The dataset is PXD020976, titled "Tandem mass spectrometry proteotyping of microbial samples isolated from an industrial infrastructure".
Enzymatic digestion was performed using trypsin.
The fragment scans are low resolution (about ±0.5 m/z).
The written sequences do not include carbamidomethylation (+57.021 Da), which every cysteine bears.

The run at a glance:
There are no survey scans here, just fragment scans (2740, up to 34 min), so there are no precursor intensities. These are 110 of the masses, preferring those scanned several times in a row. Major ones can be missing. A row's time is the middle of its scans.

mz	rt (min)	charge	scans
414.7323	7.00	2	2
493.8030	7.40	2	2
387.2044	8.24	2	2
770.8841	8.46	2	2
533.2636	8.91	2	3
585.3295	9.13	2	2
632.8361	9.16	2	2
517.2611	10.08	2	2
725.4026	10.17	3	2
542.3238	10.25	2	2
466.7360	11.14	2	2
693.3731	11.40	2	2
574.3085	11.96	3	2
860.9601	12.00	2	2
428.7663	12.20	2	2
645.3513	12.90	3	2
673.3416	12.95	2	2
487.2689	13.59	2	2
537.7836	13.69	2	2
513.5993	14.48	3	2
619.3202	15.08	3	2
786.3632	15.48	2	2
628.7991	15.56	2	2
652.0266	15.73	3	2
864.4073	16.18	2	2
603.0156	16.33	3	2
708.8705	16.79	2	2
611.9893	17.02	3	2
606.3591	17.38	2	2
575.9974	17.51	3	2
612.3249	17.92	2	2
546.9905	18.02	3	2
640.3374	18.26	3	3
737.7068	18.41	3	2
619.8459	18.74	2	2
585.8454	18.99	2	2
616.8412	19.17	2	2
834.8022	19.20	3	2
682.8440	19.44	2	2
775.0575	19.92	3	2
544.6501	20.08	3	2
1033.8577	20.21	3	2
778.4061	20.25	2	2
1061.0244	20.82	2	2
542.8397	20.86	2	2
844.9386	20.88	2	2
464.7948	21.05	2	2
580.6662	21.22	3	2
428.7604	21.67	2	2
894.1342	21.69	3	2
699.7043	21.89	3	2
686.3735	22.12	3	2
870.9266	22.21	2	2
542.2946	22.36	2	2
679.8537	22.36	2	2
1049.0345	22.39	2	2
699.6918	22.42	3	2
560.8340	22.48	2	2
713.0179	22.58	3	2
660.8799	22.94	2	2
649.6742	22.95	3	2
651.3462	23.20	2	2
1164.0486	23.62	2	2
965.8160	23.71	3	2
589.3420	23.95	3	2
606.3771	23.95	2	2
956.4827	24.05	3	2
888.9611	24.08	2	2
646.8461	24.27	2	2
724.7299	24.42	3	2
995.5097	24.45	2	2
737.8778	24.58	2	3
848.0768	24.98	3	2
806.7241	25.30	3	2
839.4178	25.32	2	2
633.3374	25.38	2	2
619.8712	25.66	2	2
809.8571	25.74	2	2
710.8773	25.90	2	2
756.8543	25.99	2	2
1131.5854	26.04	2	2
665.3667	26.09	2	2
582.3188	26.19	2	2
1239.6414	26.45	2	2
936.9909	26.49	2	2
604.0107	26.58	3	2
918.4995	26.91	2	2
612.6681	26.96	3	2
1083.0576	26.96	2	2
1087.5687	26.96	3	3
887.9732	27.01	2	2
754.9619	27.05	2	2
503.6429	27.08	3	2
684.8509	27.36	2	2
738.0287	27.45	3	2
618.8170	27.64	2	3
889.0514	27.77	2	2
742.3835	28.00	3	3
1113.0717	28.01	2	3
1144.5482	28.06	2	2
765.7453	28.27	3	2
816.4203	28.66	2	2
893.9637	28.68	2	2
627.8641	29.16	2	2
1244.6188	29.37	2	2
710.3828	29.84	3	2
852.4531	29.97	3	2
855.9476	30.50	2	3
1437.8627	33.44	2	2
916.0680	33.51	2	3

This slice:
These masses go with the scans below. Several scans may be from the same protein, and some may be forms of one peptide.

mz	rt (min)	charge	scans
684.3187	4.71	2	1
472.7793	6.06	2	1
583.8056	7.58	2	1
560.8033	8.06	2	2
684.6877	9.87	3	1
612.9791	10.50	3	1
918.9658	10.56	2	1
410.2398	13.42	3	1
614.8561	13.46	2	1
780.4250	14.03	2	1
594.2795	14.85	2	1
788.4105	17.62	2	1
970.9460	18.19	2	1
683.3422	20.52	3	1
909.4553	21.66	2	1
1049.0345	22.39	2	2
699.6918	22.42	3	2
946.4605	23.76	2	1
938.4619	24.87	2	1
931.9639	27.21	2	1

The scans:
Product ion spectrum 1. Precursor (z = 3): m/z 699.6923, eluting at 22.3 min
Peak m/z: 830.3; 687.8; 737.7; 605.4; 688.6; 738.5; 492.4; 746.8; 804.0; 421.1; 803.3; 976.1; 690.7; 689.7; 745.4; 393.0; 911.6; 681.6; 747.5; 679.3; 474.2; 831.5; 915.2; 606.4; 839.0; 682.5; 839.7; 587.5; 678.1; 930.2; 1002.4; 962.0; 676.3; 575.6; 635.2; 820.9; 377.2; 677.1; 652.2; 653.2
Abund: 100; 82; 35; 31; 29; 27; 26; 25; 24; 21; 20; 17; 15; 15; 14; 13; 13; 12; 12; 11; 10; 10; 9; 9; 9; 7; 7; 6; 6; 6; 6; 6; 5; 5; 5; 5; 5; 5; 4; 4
Annotated peaks:
y3+	377.2
y4+	492.4
y5+	605.4
y16++	839.0
b4+	421.1
b14++	690.7
b18++	911.6
b19++	962.0
y5-H2O+	587.5
y18-H2O++	915.2
b14-H2O++	681.6
b15-H2O++	737.7
b15++ or y14-NH3++	746.8
y5+ isotope	606.4
Leading candidate: YSGLPANQVFGSGTILDTTR
How sure: high

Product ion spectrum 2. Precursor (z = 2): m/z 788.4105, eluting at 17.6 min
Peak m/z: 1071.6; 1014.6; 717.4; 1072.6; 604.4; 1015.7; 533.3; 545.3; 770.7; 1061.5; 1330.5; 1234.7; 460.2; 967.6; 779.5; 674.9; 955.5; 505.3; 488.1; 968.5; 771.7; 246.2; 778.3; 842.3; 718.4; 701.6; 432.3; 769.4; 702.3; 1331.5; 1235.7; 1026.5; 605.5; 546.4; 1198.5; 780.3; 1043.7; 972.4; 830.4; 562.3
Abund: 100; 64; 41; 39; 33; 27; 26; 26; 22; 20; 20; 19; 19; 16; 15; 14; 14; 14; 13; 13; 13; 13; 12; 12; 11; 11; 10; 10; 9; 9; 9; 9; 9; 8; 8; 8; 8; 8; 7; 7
Annotated peaks:
y2+	246.2
y4+	432.3
y5+	533.3
y6+	604.4
y7+	717.4
y8+	830.4
y10+	1014.6
y11+	1071.6
y12+	1234.7
y13++	674.9
b5+	505.3
b6+	562.3
b10+	972.4
b11+	1043.7
b6-NH3+	545.3
b10-NH3+	955.5
b11-NH3+	1026.5
p-H2O++	779.5
b6-NH3+ isotope	546.4
y6+ isotope	605.5
y7+ isotope	718.4
y10+ isotope	1015.7
y11+ isotope	1072.6
y12+ isotope	1235.7
Leading candidate: VGANYGPSLLATADAR
How sure: very high

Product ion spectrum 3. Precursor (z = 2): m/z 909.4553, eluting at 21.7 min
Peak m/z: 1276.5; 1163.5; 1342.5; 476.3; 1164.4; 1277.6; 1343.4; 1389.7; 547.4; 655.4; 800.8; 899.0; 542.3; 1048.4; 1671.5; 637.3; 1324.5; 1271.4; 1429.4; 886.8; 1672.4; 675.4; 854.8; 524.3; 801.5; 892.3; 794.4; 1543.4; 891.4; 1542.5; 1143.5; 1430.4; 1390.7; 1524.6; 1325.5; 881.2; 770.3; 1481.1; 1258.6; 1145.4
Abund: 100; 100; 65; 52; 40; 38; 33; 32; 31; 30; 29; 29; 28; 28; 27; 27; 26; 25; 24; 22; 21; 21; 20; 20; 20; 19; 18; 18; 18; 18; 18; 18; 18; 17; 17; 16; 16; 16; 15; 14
Annotated peaks:
y4+	476.3
y5+	547.4
y6+	675.4
y9+	1048.4
y10+	1163.5
y11+	1276.5
y12+	1389.7
b5+	542.3
b6+	655.4
b7+	770.3
b10+	1143.5
b11+	1271.4
b12+	1342.5
b13+	1429.4
b14+	1542.5
b15+	1671.5
y10-H2O+	1145.4
y11-H2O+	1258.6
b5-H2O+	524.3
b6-H2O+	637.3
b12-H2O+	1324.5
b14-H2O+	1524.6
y10+ isotope	1164.4
y11+ isotope	1277.6
b12-H2O+ isotope	1325.5
b12+ isotope	1343.4
y12+ isotope	1390.7
b13+ isotope	1430.4
b14+ isotope	1543.4
b15+ isotope	1672.4
Leading candidate: SLDIILDEDEQASLEK
How sure: very high

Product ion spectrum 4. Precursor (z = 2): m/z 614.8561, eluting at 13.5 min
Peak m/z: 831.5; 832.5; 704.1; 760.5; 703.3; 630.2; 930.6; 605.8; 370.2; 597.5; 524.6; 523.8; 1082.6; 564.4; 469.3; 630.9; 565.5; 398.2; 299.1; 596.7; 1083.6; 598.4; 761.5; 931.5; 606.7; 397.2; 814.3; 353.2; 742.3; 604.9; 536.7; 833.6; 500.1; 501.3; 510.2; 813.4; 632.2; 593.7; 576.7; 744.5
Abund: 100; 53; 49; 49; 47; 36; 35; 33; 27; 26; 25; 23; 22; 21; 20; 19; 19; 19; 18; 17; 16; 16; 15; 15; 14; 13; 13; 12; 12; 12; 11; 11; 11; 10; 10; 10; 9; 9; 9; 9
Annotated peaks:
y3+	397.2
y4+	510.2
y5+	597.5
y6+	760.5
y7+	831.5
y8+	930.6
b4+	299.1
b5+	398.2
b6+	469.3
b11+	1082.6
a5+	370.2
p-H2O++	605.8
y6+ isotope	761.5
y8+ isotope	931.5
b11+ isotope	1083.6
Leading candidate: VGAAVAYSIIHK
How sure: very high

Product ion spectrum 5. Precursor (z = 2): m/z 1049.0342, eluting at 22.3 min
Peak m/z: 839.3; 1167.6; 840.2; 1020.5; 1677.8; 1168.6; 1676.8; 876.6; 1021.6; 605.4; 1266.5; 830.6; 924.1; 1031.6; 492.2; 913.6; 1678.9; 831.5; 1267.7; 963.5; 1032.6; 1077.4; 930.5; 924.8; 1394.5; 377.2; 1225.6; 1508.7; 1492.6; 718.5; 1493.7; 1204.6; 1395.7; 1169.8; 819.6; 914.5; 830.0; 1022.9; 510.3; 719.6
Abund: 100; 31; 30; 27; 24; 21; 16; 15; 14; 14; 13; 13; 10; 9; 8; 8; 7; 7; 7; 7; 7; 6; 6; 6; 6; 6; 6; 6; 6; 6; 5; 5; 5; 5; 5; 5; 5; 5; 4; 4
Same neutral mass as scan 1, in a different charge state and at about the same time. Shared peaks include scan 1's y3+, y4+, y5+ and y16++.
Annotated peaks:
y3+	377.2
y4+	492.2
y5+	605.4
y6+	718.5
y7+	819.6
y8+	876.6
y9+	963.5
y10+	1020.5
y11+	1167.6
y12+	1266.5
y14+	1508.7
y16+	1676.8
y16++	839.3
y18++	924.1
b9+	930.5
b10+	1077.4
b15+	1492.6
y16-H2O++	830.0
b9-NH3+	913.6
b12-NH3+	1204.6
b9-NH3+ isotope	914.5
y10+ isotope	1021.6
y11+ isotope	1168.6
y12+ isotope	1267.7
b15+ isotope	1493.7
Leading candidate: YSGLPANQVFGSGTILDTTR
How sure: very high

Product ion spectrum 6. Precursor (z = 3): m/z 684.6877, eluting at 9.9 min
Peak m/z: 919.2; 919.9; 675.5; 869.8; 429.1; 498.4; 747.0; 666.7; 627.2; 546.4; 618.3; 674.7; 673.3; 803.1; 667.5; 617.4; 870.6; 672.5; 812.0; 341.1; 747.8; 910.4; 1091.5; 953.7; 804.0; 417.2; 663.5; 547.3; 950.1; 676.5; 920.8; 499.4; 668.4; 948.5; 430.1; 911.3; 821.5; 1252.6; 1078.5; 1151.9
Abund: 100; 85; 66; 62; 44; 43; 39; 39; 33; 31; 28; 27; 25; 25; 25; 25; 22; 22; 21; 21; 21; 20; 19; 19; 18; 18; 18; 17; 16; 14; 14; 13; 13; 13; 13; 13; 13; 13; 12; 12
Annotated peaks:
y6+	663.5
y11+	1252.6
y11++	627.2
y14++	812.0
y15++	869.8
y16++	919.2
b6+	672.5
b17++	953.7
y14-H2O++	803.1
Leading candidate: SKVDELKPDFTETETGKK
How sure: high

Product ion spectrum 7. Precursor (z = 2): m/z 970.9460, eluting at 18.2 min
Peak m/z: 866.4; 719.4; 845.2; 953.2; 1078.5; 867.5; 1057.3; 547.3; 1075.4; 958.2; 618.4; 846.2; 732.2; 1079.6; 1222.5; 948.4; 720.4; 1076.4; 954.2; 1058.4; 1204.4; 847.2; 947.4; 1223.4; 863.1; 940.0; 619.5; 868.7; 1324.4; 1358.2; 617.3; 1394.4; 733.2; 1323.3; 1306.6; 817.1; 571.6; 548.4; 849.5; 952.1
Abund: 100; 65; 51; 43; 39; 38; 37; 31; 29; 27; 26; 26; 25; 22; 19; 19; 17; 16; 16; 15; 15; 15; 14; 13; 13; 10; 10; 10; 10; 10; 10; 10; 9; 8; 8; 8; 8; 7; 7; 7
Annotated peaks:
y5+	547.3
y6+	618.4
y7+	719.4
y8+	866.4
y10+	1078.5
b9+	1075.4
b10+	1222.5
y8-NH3+	849.5
y9-H2O+	947.4
b5-H2O+	617.3
b6-H2O+	732.2
b10-H2O+	1204.4
a8+ or y9-NH3+	948.4
b11-NH3+ or y12+	1306.6
y5+ isotope	548.4
y6+ isotope	619.5
y7+ isotope	720.4
y8+ isotope	867.5
b9+ isotope	1076.4
y10+ isotope	1079.6
b10+ isotope	1223.4
Leading candidate: ECGQCDIIVFTAGTNQK
How sure: high

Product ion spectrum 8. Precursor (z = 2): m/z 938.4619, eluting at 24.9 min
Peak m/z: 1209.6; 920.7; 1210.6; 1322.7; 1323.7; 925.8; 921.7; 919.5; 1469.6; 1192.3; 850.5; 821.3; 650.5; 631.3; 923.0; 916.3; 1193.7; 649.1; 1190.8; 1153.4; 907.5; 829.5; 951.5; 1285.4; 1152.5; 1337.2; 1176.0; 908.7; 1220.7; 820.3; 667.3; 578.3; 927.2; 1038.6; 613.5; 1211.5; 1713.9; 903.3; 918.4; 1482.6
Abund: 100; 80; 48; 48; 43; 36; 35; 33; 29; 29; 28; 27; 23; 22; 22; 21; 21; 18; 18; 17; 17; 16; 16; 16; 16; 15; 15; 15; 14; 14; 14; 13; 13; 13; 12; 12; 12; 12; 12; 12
Annotated peaks:
y5+	650.5
y7+	850.5
y8+	951.5
y9+	1038.6
y10+	1152.5
y11+	1209.6
y12+	1322.7
y15++	829.5
b6+	667.3
b6-H2O+	649.1
b8-H2O+	820.3
b8-NH3+	821.3
b9-H2O+	907.5
b14+ or y13+	1469.6
y11+ isotope	1210.6
y12+ isotope	1323.7
Leading candidate: MSSTFIGNSTSIQDLFK
How sure: moderate
Also possible: MSSTFIGNSTSIQDIFK - very low
The sequence fits with Ile and with Leu.

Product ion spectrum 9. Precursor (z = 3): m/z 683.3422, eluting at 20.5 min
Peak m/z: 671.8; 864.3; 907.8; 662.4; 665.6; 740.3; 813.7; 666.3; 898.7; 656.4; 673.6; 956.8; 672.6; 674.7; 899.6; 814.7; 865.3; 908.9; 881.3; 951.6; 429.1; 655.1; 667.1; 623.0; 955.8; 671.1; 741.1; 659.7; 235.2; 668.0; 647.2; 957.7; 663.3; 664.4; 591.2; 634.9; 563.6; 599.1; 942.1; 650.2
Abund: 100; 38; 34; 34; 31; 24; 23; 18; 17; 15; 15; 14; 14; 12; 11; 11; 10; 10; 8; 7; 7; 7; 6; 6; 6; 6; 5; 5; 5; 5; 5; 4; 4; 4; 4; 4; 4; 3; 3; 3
Annotated peaks:
y11++	655.1
y14++	813.7
y15++	864.3
y16++	907.8
b2+	235.2
y16-H2O++	898.7
y17-H2O++	942.1
b7+ or y13++	740.3
Leading candidate: M[Oxidation]SSTFIGNSTSIQDLFKR
How sure: low
Also possible: M[Oxidation]SSTFIGNSTSIQDIFKR - very low
The sequence fits with Ile and with Leu.

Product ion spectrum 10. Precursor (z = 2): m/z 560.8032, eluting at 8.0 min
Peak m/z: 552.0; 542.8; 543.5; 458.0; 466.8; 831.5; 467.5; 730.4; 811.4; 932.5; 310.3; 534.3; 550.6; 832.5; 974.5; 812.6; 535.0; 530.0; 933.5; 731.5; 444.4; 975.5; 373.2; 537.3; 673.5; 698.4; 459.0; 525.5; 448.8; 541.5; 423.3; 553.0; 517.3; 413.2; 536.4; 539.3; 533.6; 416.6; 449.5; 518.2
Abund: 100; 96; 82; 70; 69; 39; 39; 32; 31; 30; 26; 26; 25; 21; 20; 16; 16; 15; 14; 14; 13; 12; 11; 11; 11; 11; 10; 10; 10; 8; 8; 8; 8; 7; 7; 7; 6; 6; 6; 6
Annotated peaks: nothing assigned
Leading candidate: unknown

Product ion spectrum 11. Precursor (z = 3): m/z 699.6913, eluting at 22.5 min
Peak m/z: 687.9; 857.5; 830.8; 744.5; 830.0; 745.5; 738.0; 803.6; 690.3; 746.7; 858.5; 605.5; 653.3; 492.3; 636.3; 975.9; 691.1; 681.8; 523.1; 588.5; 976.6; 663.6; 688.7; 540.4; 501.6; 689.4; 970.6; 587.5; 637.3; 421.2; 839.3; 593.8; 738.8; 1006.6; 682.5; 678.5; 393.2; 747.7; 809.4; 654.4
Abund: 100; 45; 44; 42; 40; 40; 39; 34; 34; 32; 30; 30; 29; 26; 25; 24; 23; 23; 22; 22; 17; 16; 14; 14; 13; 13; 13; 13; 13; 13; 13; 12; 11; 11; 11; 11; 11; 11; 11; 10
The same neutral mass as scan 5, in a different charge state and at about the same time. The peaks in common include that scan's y4+, y5+ and y16++.
Annotated peaks:
y4+	492.3
y5+	605.5
y16++	839.3
b4+	421.2
b14++	690.3
b15++	746.7
b16++	803.6
b15-H2O++	738.0
Leading candidate: YSGLPANQVFGSGTILDTTR
How sure: low

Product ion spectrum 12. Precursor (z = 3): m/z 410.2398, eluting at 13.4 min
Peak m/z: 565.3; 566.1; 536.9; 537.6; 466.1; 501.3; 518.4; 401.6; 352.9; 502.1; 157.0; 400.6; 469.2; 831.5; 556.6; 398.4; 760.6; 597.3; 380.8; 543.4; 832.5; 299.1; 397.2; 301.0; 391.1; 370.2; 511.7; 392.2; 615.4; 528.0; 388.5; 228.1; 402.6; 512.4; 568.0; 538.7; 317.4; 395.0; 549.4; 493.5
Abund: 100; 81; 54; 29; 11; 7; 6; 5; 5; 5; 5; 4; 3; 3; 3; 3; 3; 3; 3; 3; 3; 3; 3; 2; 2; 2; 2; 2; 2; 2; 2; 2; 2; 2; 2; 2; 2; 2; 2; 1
Same neutral mass as scan 4, in a different charge state and at about the same time. Shared peaks include scan 4's b4+, b6+, y3+, y5+, y6+ and y7+.
Annotated peaks:
y3+	397.2
y5+	597.3
y6+	760.6
y6++	380.8
y7+	831.5
y8++	466.1
y9++	501.3
y10++	536.9
y11++	565.3
b2+	157.0
b4+	299.1
b6+	469.2
a5+	370.2
Leading candidate: VGAAVAYSIIHK
How sure: very high

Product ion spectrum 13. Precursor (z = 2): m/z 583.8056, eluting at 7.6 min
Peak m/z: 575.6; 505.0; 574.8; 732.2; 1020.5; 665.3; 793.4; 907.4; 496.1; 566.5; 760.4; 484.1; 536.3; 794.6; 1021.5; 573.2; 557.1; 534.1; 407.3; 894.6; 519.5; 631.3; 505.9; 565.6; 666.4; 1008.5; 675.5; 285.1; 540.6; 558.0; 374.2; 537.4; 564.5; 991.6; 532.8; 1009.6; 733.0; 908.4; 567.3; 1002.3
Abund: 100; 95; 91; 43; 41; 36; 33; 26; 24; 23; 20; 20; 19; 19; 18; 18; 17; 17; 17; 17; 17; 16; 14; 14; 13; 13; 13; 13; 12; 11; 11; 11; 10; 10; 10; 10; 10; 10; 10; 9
Annotated peaks:
y3+	407.3
y4+	536.3
y5+	665.3
y6+	793.4
y7+	894.6
y8+	1008.5
y8++	505.0
y9++	540.6
b4+	374.2
b6+	631.3
b7+	760.4
b8+	907.4
b9+	1020.5
p-H2O++	574.8
y5+ isotope	666.4
y6+ isotope	794.6
b8+ isotope	908.4
y8+ isotope	1009.6
b9+ isotope	1021.5
Leading candidate: SANTKEEFIK
How sure: very high

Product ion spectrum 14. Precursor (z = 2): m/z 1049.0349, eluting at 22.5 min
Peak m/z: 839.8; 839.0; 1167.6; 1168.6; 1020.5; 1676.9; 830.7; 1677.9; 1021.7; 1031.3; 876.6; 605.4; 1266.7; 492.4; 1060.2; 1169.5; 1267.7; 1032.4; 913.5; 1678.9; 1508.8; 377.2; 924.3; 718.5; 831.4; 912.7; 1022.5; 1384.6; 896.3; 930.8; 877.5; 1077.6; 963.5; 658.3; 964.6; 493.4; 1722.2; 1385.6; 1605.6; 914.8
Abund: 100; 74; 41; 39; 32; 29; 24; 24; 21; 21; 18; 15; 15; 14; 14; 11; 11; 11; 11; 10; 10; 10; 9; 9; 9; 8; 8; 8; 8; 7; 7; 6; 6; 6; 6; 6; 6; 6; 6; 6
The same neutral mass as scan 1, in a different charge state and at about the same time. The peaks in common include scan 1's y3+, y4+, y5+ and y16++.
Annotated peaks:
y3+	377.2
y4+	492.4
y5+	605.4
y6+	718.5
y8+	876.6
y9+	963.5
y10+	1020.5
y11+	1167.6
y12+	1266.7
y14+	1508.8
y16+	1676.9
y16++	839.0
y18++	924.3
b8+	831.4
b10+	1077.6
b9-NH3+	913.5
y4+ isotope	493.4
y8+ isotope	877.5
y10+ isotope	1021.7
y12+ isotope	1267.7
y16+ isotope	1677.9
Leading candidate: YSGLPANQVFGSGTILDTTR
How sure: very high

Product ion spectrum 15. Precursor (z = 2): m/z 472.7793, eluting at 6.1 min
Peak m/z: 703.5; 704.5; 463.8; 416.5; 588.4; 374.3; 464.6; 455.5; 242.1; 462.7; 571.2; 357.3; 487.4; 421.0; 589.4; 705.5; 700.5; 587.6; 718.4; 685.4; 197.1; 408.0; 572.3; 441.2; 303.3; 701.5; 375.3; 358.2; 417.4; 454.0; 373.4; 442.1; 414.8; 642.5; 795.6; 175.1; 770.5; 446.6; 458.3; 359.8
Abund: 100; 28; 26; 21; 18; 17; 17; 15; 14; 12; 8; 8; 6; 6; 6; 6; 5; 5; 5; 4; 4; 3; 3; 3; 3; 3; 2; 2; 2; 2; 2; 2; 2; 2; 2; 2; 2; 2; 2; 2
Annotated peaks:
y1+	175.1
y2+	303.3
y3+	374.3
y4+	487.4
y5+	588.4
y6+	703.5
y7++	416.5
b2+	242.1
b4+	458.3
b6+	642.5
b7+	770.5
y6-H2O+	685.4
p-H2O++	463.8
y3+ isotope	375.3
y5+ isotope	589.4
y6+ isotope	704.5
Leading candidate: LKDTIAQR
How sure: very high

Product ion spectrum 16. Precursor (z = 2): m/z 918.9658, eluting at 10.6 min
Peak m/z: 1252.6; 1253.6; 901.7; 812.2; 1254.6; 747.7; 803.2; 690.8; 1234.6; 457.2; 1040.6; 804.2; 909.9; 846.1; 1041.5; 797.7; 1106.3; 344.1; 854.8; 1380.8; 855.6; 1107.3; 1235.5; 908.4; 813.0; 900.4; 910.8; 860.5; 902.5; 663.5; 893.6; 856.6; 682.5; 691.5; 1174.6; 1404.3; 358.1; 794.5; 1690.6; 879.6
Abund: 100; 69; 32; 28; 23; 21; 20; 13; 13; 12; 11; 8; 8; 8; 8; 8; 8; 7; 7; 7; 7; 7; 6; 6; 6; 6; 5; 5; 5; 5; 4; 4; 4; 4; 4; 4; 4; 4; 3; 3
Compared with scan 6, the neutral mass is about 215.12 Da lighter. Recurring here: that scan's y6+, y11+ and y14++. Moved by the same mass, divided by the ion's charge: scan 6's b6+ to 457.2 (b4+ here), b17++ to 846.1 (b15++ here).
Annotated peaks:
y6+	663.5
y8+	893.6
y9+	1040.6
y11+	1252.6
y12+	1380.8
y12++	690.8
y13++	747.7
y14++	812.2
b3+	344.1
b4+	457.2
b6+	682.5
b10+	1174.6
b15++	846.1
y11-H2O+	1234.6
y15-H2O++	860.5
p-H2O++	909.9
y9+ isotope	1041.5
y11+ isotope	1253.6
Leading candidate: VDELKPDFTETETGKK
How sure: very high

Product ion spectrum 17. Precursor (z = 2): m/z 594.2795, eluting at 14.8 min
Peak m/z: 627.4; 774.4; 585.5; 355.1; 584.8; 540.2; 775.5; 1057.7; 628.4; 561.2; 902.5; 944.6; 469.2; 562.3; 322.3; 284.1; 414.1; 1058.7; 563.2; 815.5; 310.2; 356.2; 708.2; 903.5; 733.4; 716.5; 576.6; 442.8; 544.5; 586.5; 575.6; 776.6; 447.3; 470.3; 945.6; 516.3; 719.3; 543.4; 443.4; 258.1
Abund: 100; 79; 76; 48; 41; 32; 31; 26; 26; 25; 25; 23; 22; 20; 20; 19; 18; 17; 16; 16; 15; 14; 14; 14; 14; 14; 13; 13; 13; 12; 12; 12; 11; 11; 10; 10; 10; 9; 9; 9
Annotated peaks:
y2+	322.3
y3+	469.2
y4+	540.2
y5+	627.4
y6+	774.4
y7+	902.5
y8++	516.3
b4+	414.1
b5+	561.2
b7+	719.3
b5-H2O+	543.4
a3+	258.1
p-H2O++	585.5
y5+ isotope	628.4
y6+ isotope	775.5
y7+ isotope	903.5
Leading candidate: VGEQFSAM[Oxidation]FR
How sure: very high

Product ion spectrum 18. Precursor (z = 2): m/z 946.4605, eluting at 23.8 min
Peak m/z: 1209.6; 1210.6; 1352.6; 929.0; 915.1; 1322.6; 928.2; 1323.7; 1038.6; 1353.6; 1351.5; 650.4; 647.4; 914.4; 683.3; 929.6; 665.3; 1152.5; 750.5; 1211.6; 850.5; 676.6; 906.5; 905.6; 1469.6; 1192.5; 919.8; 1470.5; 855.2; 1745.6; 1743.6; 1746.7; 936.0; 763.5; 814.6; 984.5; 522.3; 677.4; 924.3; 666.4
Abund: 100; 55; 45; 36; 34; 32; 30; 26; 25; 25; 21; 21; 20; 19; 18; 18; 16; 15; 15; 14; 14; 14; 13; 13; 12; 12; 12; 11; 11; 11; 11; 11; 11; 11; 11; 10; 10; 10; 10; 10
Annotated peaks:
y4+	522.3
y5+	650.4
y6+	763.5
y7+	850.5
y9+	1038.6
y10+	1152.5
y11+	1209.6
y12+	1322.6
y13+	1469.6
b6+	683.3
b16+	1745.6
y11-NH3+	1192.5
b6-H2O+	665.3
b9-NH3+	924.3
b13-H2O+	1352.6
y11+ isotope	1210.6
y12+ isotope	1323.7
y13+ isotope	1470.5
b16+ isotope	1746.7
Leading candidate: M[Oxidation]SSTFIGNSTSIQDLFK
How sure: moderate
Also possible: M[Oxidation]SSTFIGNSTSIQDIFK - very low
The sequence fits with Ile and with Leu.

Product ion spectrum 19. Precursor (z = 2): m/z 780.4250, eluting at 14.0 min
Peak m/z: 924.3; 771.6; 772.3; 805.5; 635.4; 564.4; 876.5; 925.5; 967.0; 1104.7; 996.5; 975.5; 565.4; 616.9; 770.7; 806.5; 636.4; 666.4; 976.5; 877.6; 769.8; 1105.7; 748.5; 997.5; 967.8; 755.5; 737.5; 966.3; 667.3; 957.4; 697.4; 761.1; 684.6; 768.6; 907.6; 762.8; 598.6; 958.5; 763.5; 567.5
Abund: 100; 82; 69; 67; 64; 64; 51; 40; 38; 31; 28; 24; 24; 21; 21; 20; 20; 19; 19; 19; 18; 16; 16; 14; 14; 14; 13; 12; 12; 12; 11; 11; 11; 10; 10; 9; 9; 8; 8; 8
Annotated peaks:
y4+	564.4
y5+	635.4
y6+	748.5
y7+	805.5
y8+	876.5
y9+	975.5
y10+	1104.7
y11++	616.9
b7+	755.5
b10+	996.5
b5-H2O+	567.5
b6-H2O+	666.4
b7-H2O+	737.5
b9-H2O+	907.6
b6+ or b13-H2O++	684.6
p-H2O++	771.6
p-NH3++	772.3
y4+ isotope	565.4
y5+ isotope	636.4
y7+ isotope	806.5
y8+ isotope	877.6
y9+ isotope	976.5
b10+ isotope	997.5
y10+ isotope	1105.7
Leading candidate: EVVKEVAGLAPYER
How sure: very high

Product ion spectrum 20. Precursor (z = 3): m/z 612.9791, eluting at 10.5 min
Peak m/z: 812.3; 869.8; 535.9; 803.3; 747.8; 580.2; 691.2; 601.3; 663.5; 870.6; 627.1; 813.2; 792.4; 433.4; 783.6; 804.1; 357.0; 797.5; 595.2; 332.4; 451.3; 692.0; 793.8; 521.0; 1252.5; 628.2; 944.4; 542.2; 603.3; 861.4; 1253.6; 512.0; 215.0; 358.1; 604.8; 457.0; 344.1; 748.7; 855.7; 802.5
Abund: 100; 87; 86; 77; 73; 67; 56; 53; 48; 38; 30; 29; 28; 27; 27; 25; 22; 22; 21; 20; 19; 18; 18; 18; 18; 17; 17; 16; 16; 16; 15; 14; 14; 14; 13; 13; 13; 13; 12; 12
Same neutral mass as scan 16, in a different charge state and at about the same time. The peaks in common include scan 16's b3+, y6+, y11+, y12++, y13++ and y14++.
Annotated peaks:
y4+	433.4
y6+	663.5
y7+	792.4
y9++	521.0
y11+	1252.5
y11++	627.1
y12++	691.2
y13++	747.8
y14++	812.3
y15++	869.8
y15+++	580.2
b2+	215.0
b3+	344.1
b7+	797.5
b8+	944.4
y9-H2O++	512.0
y3+ or y6++	332.4
y11+ isotope	1253.6
Leading candidate: VDELKPDFTETETGKK
How sure: very high

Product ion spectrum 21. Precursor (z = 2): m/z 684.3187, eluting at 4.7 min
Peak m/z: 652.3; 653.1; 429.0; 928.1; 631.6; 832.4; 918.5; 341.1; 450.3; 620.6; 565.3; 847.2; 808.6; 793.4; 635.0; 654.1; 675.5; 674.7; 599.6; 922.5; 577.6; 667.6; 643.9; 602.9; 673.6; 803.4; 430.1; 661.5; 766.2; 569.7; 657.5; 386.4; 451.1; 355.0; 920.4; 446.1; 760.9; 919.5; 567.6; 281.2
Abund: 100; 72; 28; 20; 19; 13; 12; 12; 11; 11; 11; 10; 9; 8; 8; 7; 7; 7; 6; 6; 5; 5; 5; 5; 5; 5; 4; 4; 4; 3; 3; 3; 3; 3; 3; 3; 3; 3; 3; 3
Annotated peaks:
y3+	450.3
y4+	565.3
y6+	793.4
y7+	922.5
y10++	635.0
b7+	803.4
b8+	918.5
p-H2O++	675.5
y3+ isotope	451.1
b8+ isotope	919.5
Leading candidate: VAM[Oxidation]KEVEDQM[Oxidation]R
How sure: very high

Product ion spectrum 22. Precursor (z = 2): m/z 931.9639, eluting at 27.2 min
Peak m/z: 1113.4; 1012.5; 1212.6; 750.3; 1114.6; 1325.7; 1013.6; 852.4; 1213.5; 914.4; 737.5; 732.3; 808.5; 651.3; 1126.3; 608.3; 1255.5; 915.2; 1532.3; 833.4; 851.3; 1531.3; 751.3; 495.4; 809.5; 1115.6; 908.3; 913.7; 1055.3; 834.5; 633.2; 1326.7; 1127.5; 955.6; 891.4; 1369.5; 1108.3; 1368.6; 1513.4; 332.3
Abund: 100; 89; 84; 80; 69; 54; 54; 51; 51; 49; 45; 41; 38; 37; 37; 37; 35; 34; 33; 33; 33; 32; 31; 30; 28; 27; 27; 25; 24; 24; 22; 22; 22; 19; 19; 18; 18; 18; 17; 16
Annotated peaks:
y3+	332.3
y4+	495.4
y5+	608.3
y6+	737.5
y7+	808.5
y8+	955.6
y9+	1012.5
y10+	1113.4
y11+	1212.6
y12+	1325.7
b6+	651.3
b7+	750.3
b8+	851.3
b9+	908.3
b10+	1055.3
b11+	1126.3
b12+	1255.5
b13+	1368.6
b6-H2O+	633.2
b7-H2O+	732.3
b8-H2O+	833.4
b11-H2O+	1108.3
b7+ isotope	751.3
y9+ isotope	1013.6
y10+ isotope	1114.6
b11+ isotope	1127.5
y11+ isotope	1213.5
y12+ isotope	1326.7
b13+ isotope	1369.5
Leading candidate: DYGTTLVTGFAEIYGQK
How sure: very high

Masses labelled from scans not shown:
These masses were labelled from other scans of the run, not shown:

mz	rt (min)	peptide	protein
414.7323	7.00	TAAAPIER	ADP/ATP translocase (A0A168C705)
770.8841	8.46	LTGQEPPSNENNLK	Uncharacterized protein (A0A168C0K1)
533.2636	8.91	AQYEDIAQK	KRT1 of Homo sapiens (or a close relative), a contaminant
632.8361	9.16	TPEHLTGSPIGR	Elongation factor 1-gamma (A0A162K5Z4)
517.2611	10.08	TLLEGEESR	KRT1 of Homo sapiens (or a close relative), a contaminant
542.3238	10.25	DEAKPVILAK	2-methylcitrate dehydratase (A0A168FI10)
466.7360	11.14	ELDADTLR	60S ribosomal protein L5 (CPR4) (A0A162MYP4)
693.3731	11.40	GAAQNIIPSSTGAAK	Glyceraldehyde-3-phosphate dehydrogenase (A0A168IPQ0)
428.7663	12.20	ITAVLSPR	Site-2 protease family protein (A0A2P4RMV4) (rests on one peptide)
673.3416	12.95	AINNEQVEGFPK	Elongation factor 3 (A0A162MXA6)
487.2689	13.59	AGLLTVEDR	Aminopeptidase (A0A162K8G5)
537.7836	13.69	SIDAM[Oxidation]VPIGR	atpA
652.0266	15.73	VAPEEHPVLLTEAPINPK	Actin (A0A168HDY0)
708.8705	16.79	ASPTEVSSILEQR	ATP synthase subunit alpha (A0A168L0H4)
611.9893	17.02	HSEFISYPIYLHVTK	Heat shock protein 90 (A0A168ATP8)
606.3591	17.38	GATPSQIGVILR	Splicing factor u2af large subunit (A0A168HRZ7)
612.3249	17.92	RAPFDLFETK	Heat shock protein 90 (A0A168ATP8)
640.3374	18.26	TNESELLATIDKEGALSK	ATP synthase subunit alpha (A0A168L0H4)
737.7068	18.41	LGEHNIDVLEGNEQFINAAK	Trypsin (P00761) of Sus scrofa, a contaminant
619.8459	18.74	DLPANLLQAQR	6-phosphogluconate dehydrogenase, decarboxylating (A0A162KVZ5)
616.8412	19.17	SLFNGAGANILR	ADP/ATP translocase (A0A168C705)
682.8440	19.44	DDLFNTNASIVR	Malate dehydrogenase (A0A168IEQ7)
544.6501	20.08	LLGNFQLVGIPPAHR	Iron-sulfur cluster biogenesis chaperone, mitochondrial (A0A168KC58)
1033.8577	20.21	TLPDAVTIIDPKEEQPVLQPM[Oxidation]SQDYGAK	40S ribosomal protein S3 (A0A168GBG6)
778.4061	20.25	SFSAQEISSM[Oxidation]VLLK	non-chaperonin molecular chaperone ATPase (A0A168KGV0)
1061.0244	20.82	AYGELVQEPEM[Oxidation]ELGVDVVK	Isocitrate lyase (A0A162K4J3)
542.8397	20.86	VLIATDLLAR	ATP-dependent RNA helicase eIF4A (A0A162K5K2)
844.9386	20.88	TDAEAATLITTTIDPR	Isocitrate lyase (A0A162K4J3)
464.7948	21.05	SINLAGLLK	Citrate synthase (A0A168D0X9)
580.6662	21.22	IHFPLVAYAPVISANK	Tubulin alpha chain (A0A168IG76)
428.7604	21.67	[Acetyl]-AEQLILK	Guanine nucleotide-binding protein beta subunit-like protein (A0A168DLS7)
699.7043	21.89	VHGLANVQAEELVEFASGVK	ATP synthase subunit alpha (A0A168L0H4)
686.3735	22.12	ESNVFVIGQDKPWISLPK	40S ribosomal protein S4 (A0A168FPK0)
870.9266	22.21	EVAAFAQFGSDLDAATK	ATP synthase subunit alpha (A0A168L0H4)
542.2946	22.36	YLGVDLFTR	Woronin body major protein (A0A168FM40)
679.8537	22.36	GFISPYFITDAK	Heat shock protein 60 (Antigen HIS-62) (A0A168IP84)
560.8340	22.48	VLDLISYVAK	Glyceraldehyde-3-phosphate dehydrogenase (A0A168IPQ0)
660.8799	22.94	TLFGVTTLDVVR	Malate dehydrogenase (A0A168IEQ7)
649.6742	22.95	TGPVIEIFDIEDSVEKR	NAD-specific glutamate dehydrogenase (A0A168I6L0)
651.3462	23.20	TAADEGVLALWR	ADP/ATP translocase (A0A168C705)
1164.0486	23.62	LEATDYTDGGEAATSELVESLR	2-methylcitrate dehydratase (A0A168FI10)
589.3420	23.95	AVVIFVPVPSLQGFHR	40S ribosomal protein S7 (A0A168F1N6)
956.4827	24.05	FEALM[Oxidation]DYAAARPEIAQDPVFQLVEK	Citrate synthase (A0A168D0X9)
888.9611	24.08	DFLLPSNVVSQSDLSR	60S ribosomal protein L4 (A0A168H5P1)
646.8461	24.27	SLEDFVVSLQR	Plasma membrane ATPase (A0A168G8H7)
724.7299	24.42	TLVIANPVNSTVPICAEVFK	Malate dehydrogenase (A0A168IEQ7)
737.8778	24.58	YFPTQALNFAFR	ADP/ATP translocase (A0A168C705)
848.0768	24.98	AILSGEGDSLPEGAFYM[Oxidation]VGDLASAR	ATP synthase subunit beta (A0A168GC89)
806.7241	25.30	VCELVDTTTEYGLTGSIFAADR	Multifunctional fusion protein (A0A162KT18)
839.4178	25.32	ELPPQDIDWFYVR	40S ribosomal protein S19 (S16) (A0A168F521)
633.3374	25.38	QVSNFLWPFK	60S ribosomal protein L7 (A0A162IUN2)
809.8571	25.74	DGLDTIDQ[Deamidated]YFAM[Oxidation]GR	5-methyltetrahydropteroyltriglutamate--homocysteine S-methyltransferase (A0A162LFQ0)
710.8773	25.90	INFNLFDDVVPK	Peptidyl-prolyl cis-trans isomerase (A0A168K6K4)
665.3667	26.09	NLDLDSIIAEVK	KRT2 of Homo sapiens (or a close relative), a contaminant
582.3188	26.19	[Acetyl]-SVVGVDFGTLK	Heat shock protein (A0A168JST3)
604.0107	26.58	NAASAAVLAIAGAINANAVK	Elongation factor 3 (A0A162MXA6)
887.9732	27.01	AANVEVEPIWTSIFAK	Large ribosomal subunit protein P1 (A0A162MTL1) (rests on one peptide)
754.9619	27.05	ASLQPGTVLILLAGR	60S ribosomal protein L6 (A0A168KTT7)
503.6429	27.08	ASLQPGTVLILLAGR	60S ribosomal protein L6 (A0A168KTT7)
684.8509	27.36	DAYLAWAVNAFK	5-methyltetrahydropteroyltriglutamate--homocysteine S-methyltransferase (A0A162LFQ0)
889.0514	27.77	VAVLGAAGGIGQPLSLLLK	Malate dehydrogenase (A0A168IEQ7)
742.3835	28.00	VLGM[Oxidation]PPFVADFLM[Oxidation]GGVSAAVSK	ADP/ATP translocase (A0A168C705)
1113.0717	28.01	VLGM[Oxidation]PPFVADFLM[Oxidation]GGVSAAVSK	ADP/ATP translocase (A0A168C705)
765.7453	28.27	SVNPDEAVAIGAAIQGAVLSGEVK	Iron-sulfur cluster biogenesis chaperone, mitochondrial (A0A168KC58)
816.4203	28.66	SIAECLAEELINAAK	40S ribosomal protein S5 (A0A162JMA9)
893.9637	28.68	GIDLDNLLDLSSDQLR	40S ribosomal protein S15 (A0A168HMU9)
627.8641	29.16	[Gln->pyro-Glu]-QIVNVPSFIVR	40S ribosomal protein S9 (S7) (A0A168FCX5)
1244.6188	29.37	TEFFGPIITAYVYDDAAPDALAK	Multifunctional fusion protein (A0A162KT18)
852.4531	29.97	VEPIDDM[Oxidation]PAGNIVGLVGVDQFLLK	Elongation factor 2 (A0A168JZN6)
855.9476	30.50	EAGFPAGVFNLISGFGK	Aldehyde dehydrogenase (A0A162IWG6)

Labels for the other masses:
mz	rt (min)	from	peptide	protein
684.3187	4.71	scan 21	VAM[Oxidation]KEVEDQM[Oxidation]R	Tubulin beta chain (A0A162KFU7)
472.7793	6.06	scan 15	LKDTIAQR	L-lactate dehydrogenase (A0A162IVL5)
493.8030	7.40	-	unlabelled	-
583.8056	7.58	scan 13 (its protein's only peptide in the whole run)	SANTKEEFIK	Uncharacterized protein (A0A168BIB5) (rests on one peptide)
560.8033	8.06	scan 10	unlabelled	-
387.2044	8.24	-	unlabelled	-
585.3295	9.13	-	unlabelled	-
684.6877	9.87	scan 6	SKVDELKPDFTETETGKK	Guanine nucleotide-binding protein beta subunit-like protein (A0A168DLS7)
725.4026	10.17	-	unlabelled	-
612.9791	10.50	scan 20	VDELKPDFTETETGKK	Guanine nucleotide-binding protein beta subunit-like protein (A0A168DLS7)
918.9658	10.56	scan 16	VDELKPDFTETETGKK	Guanine nucleotide-binding protein beta subunit-like protein (A0A168DLS7)
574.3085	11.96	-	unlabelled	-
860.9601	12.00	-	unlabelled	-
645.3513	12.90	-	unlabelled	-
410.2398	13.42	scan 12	VGAAVAYSIIHK	L-lactate dehydrogenase (A0A162IVL5)
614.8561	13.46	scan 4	VGAAVAYSIIHK	L-lactate dehydrogenase (A0A162IVL5)
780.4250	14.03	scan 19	EVVKEVAGLAPYER	60S ribosomal protein L36 (A0A168J5E5)
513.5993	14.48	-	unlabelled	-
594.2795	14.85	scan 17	VGEQFSAM[Oxidation]FR	Tubulin beta chain (A0A162KFU7)
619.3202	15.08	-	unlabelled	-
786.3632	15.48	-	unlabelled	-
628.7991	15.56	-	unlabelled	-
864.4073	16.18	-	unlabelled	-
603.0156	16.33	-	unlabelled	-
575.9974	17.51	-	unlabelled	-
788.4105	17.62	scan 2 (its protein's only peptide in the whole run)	VGANYGPSLLATADAR	Branched-chain-amino-acid aminotransferase (A0A168BJ52) (rests on one peptide)
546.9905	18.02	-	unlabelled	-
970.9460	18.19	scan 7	ECGQCDIIVFTAGTNQK	L-lactate dehydrogenase (A0A162IVL5)
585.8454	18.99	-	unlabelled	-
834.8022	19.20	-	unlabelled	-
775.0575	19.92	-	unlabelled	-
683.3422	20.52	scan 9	M[Oxidation]SSTFIGNSTSIQDLFKR (I or L uncertain)	Tubulin beta chain (A0A162KFU7)
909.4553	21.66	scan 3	SLDIILDEDEQASLEK	L-lactate dehydrogenase (A0A162IVL5)
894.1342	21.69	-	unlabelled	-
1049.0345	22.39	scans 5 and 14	YSGLPANQVFGSGTILDTTR	L-lactate dehydrogenase (A0A162IVL5)
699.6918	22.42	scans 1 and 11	YSGLPANQVFGSGTILDTTR	L-lactate dehydrogenase (A0A162IVL5)
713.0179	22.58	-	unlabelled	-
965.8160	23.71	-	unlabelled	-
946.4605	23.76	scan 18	M[Oxidation]SSTFIGNSTSIQDLFK (I or L uncertain)	Tubulin beta chain (A0A162KFU7)
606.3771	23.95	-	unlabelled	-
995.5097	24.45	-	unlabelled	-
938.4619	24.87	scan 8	MSSTFIGNSTSIQDLFK (I or L uncertain)	Tubulin beta chain (A0A162KFU7)
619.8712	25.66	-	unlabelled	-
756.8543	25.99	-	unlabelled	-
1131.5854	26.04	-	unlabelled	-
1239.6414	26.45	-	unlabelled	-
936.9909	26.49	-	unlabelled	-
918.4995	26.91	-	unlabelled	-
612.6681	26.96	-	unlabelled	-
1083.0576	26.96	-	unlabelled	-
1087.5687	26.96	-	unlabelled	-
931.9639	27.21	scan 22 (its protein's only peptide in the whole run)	DYGTTLVTGFAEIYGQK	methylcrotonoyl-CoA carboxylase (A0A162JYG0) (rests on one peptide)
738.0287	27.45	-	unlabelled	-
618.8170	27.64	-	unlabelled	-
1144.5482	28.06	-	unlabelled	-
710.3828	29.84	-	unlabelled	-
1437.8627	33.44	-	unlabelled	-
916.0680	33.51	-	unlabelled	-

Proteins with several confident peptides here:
- Scans 1, 3, 4, 5, 7, 12, 14 and 15: 5 peptides of L-lactate dehydrogenase (LEL_02241, A0A162IVL5, Akanthomyces lecanii). These scans cover residues 17-28, 70-86, 135-162 and 278-293 of its 316 residues. Scan 11 may belong here too.
- Scans 6, 16 and 20: 2 peptides of Guanine nucleotide-binding protein beta subunit-like protein (LEL_08550, A0A168DLS7, Akanthomyces lecanii). These scans cover residues 265-282 of its 318 residues.
- Scans 8, 9, 17, 18 and 21: 4 peptides of Tubulin beta chain (LEL_07899, A0A162KFU7, Akanthomyces lecanii). These scans cover residues 321-331 and 363-390 of its 449 residues.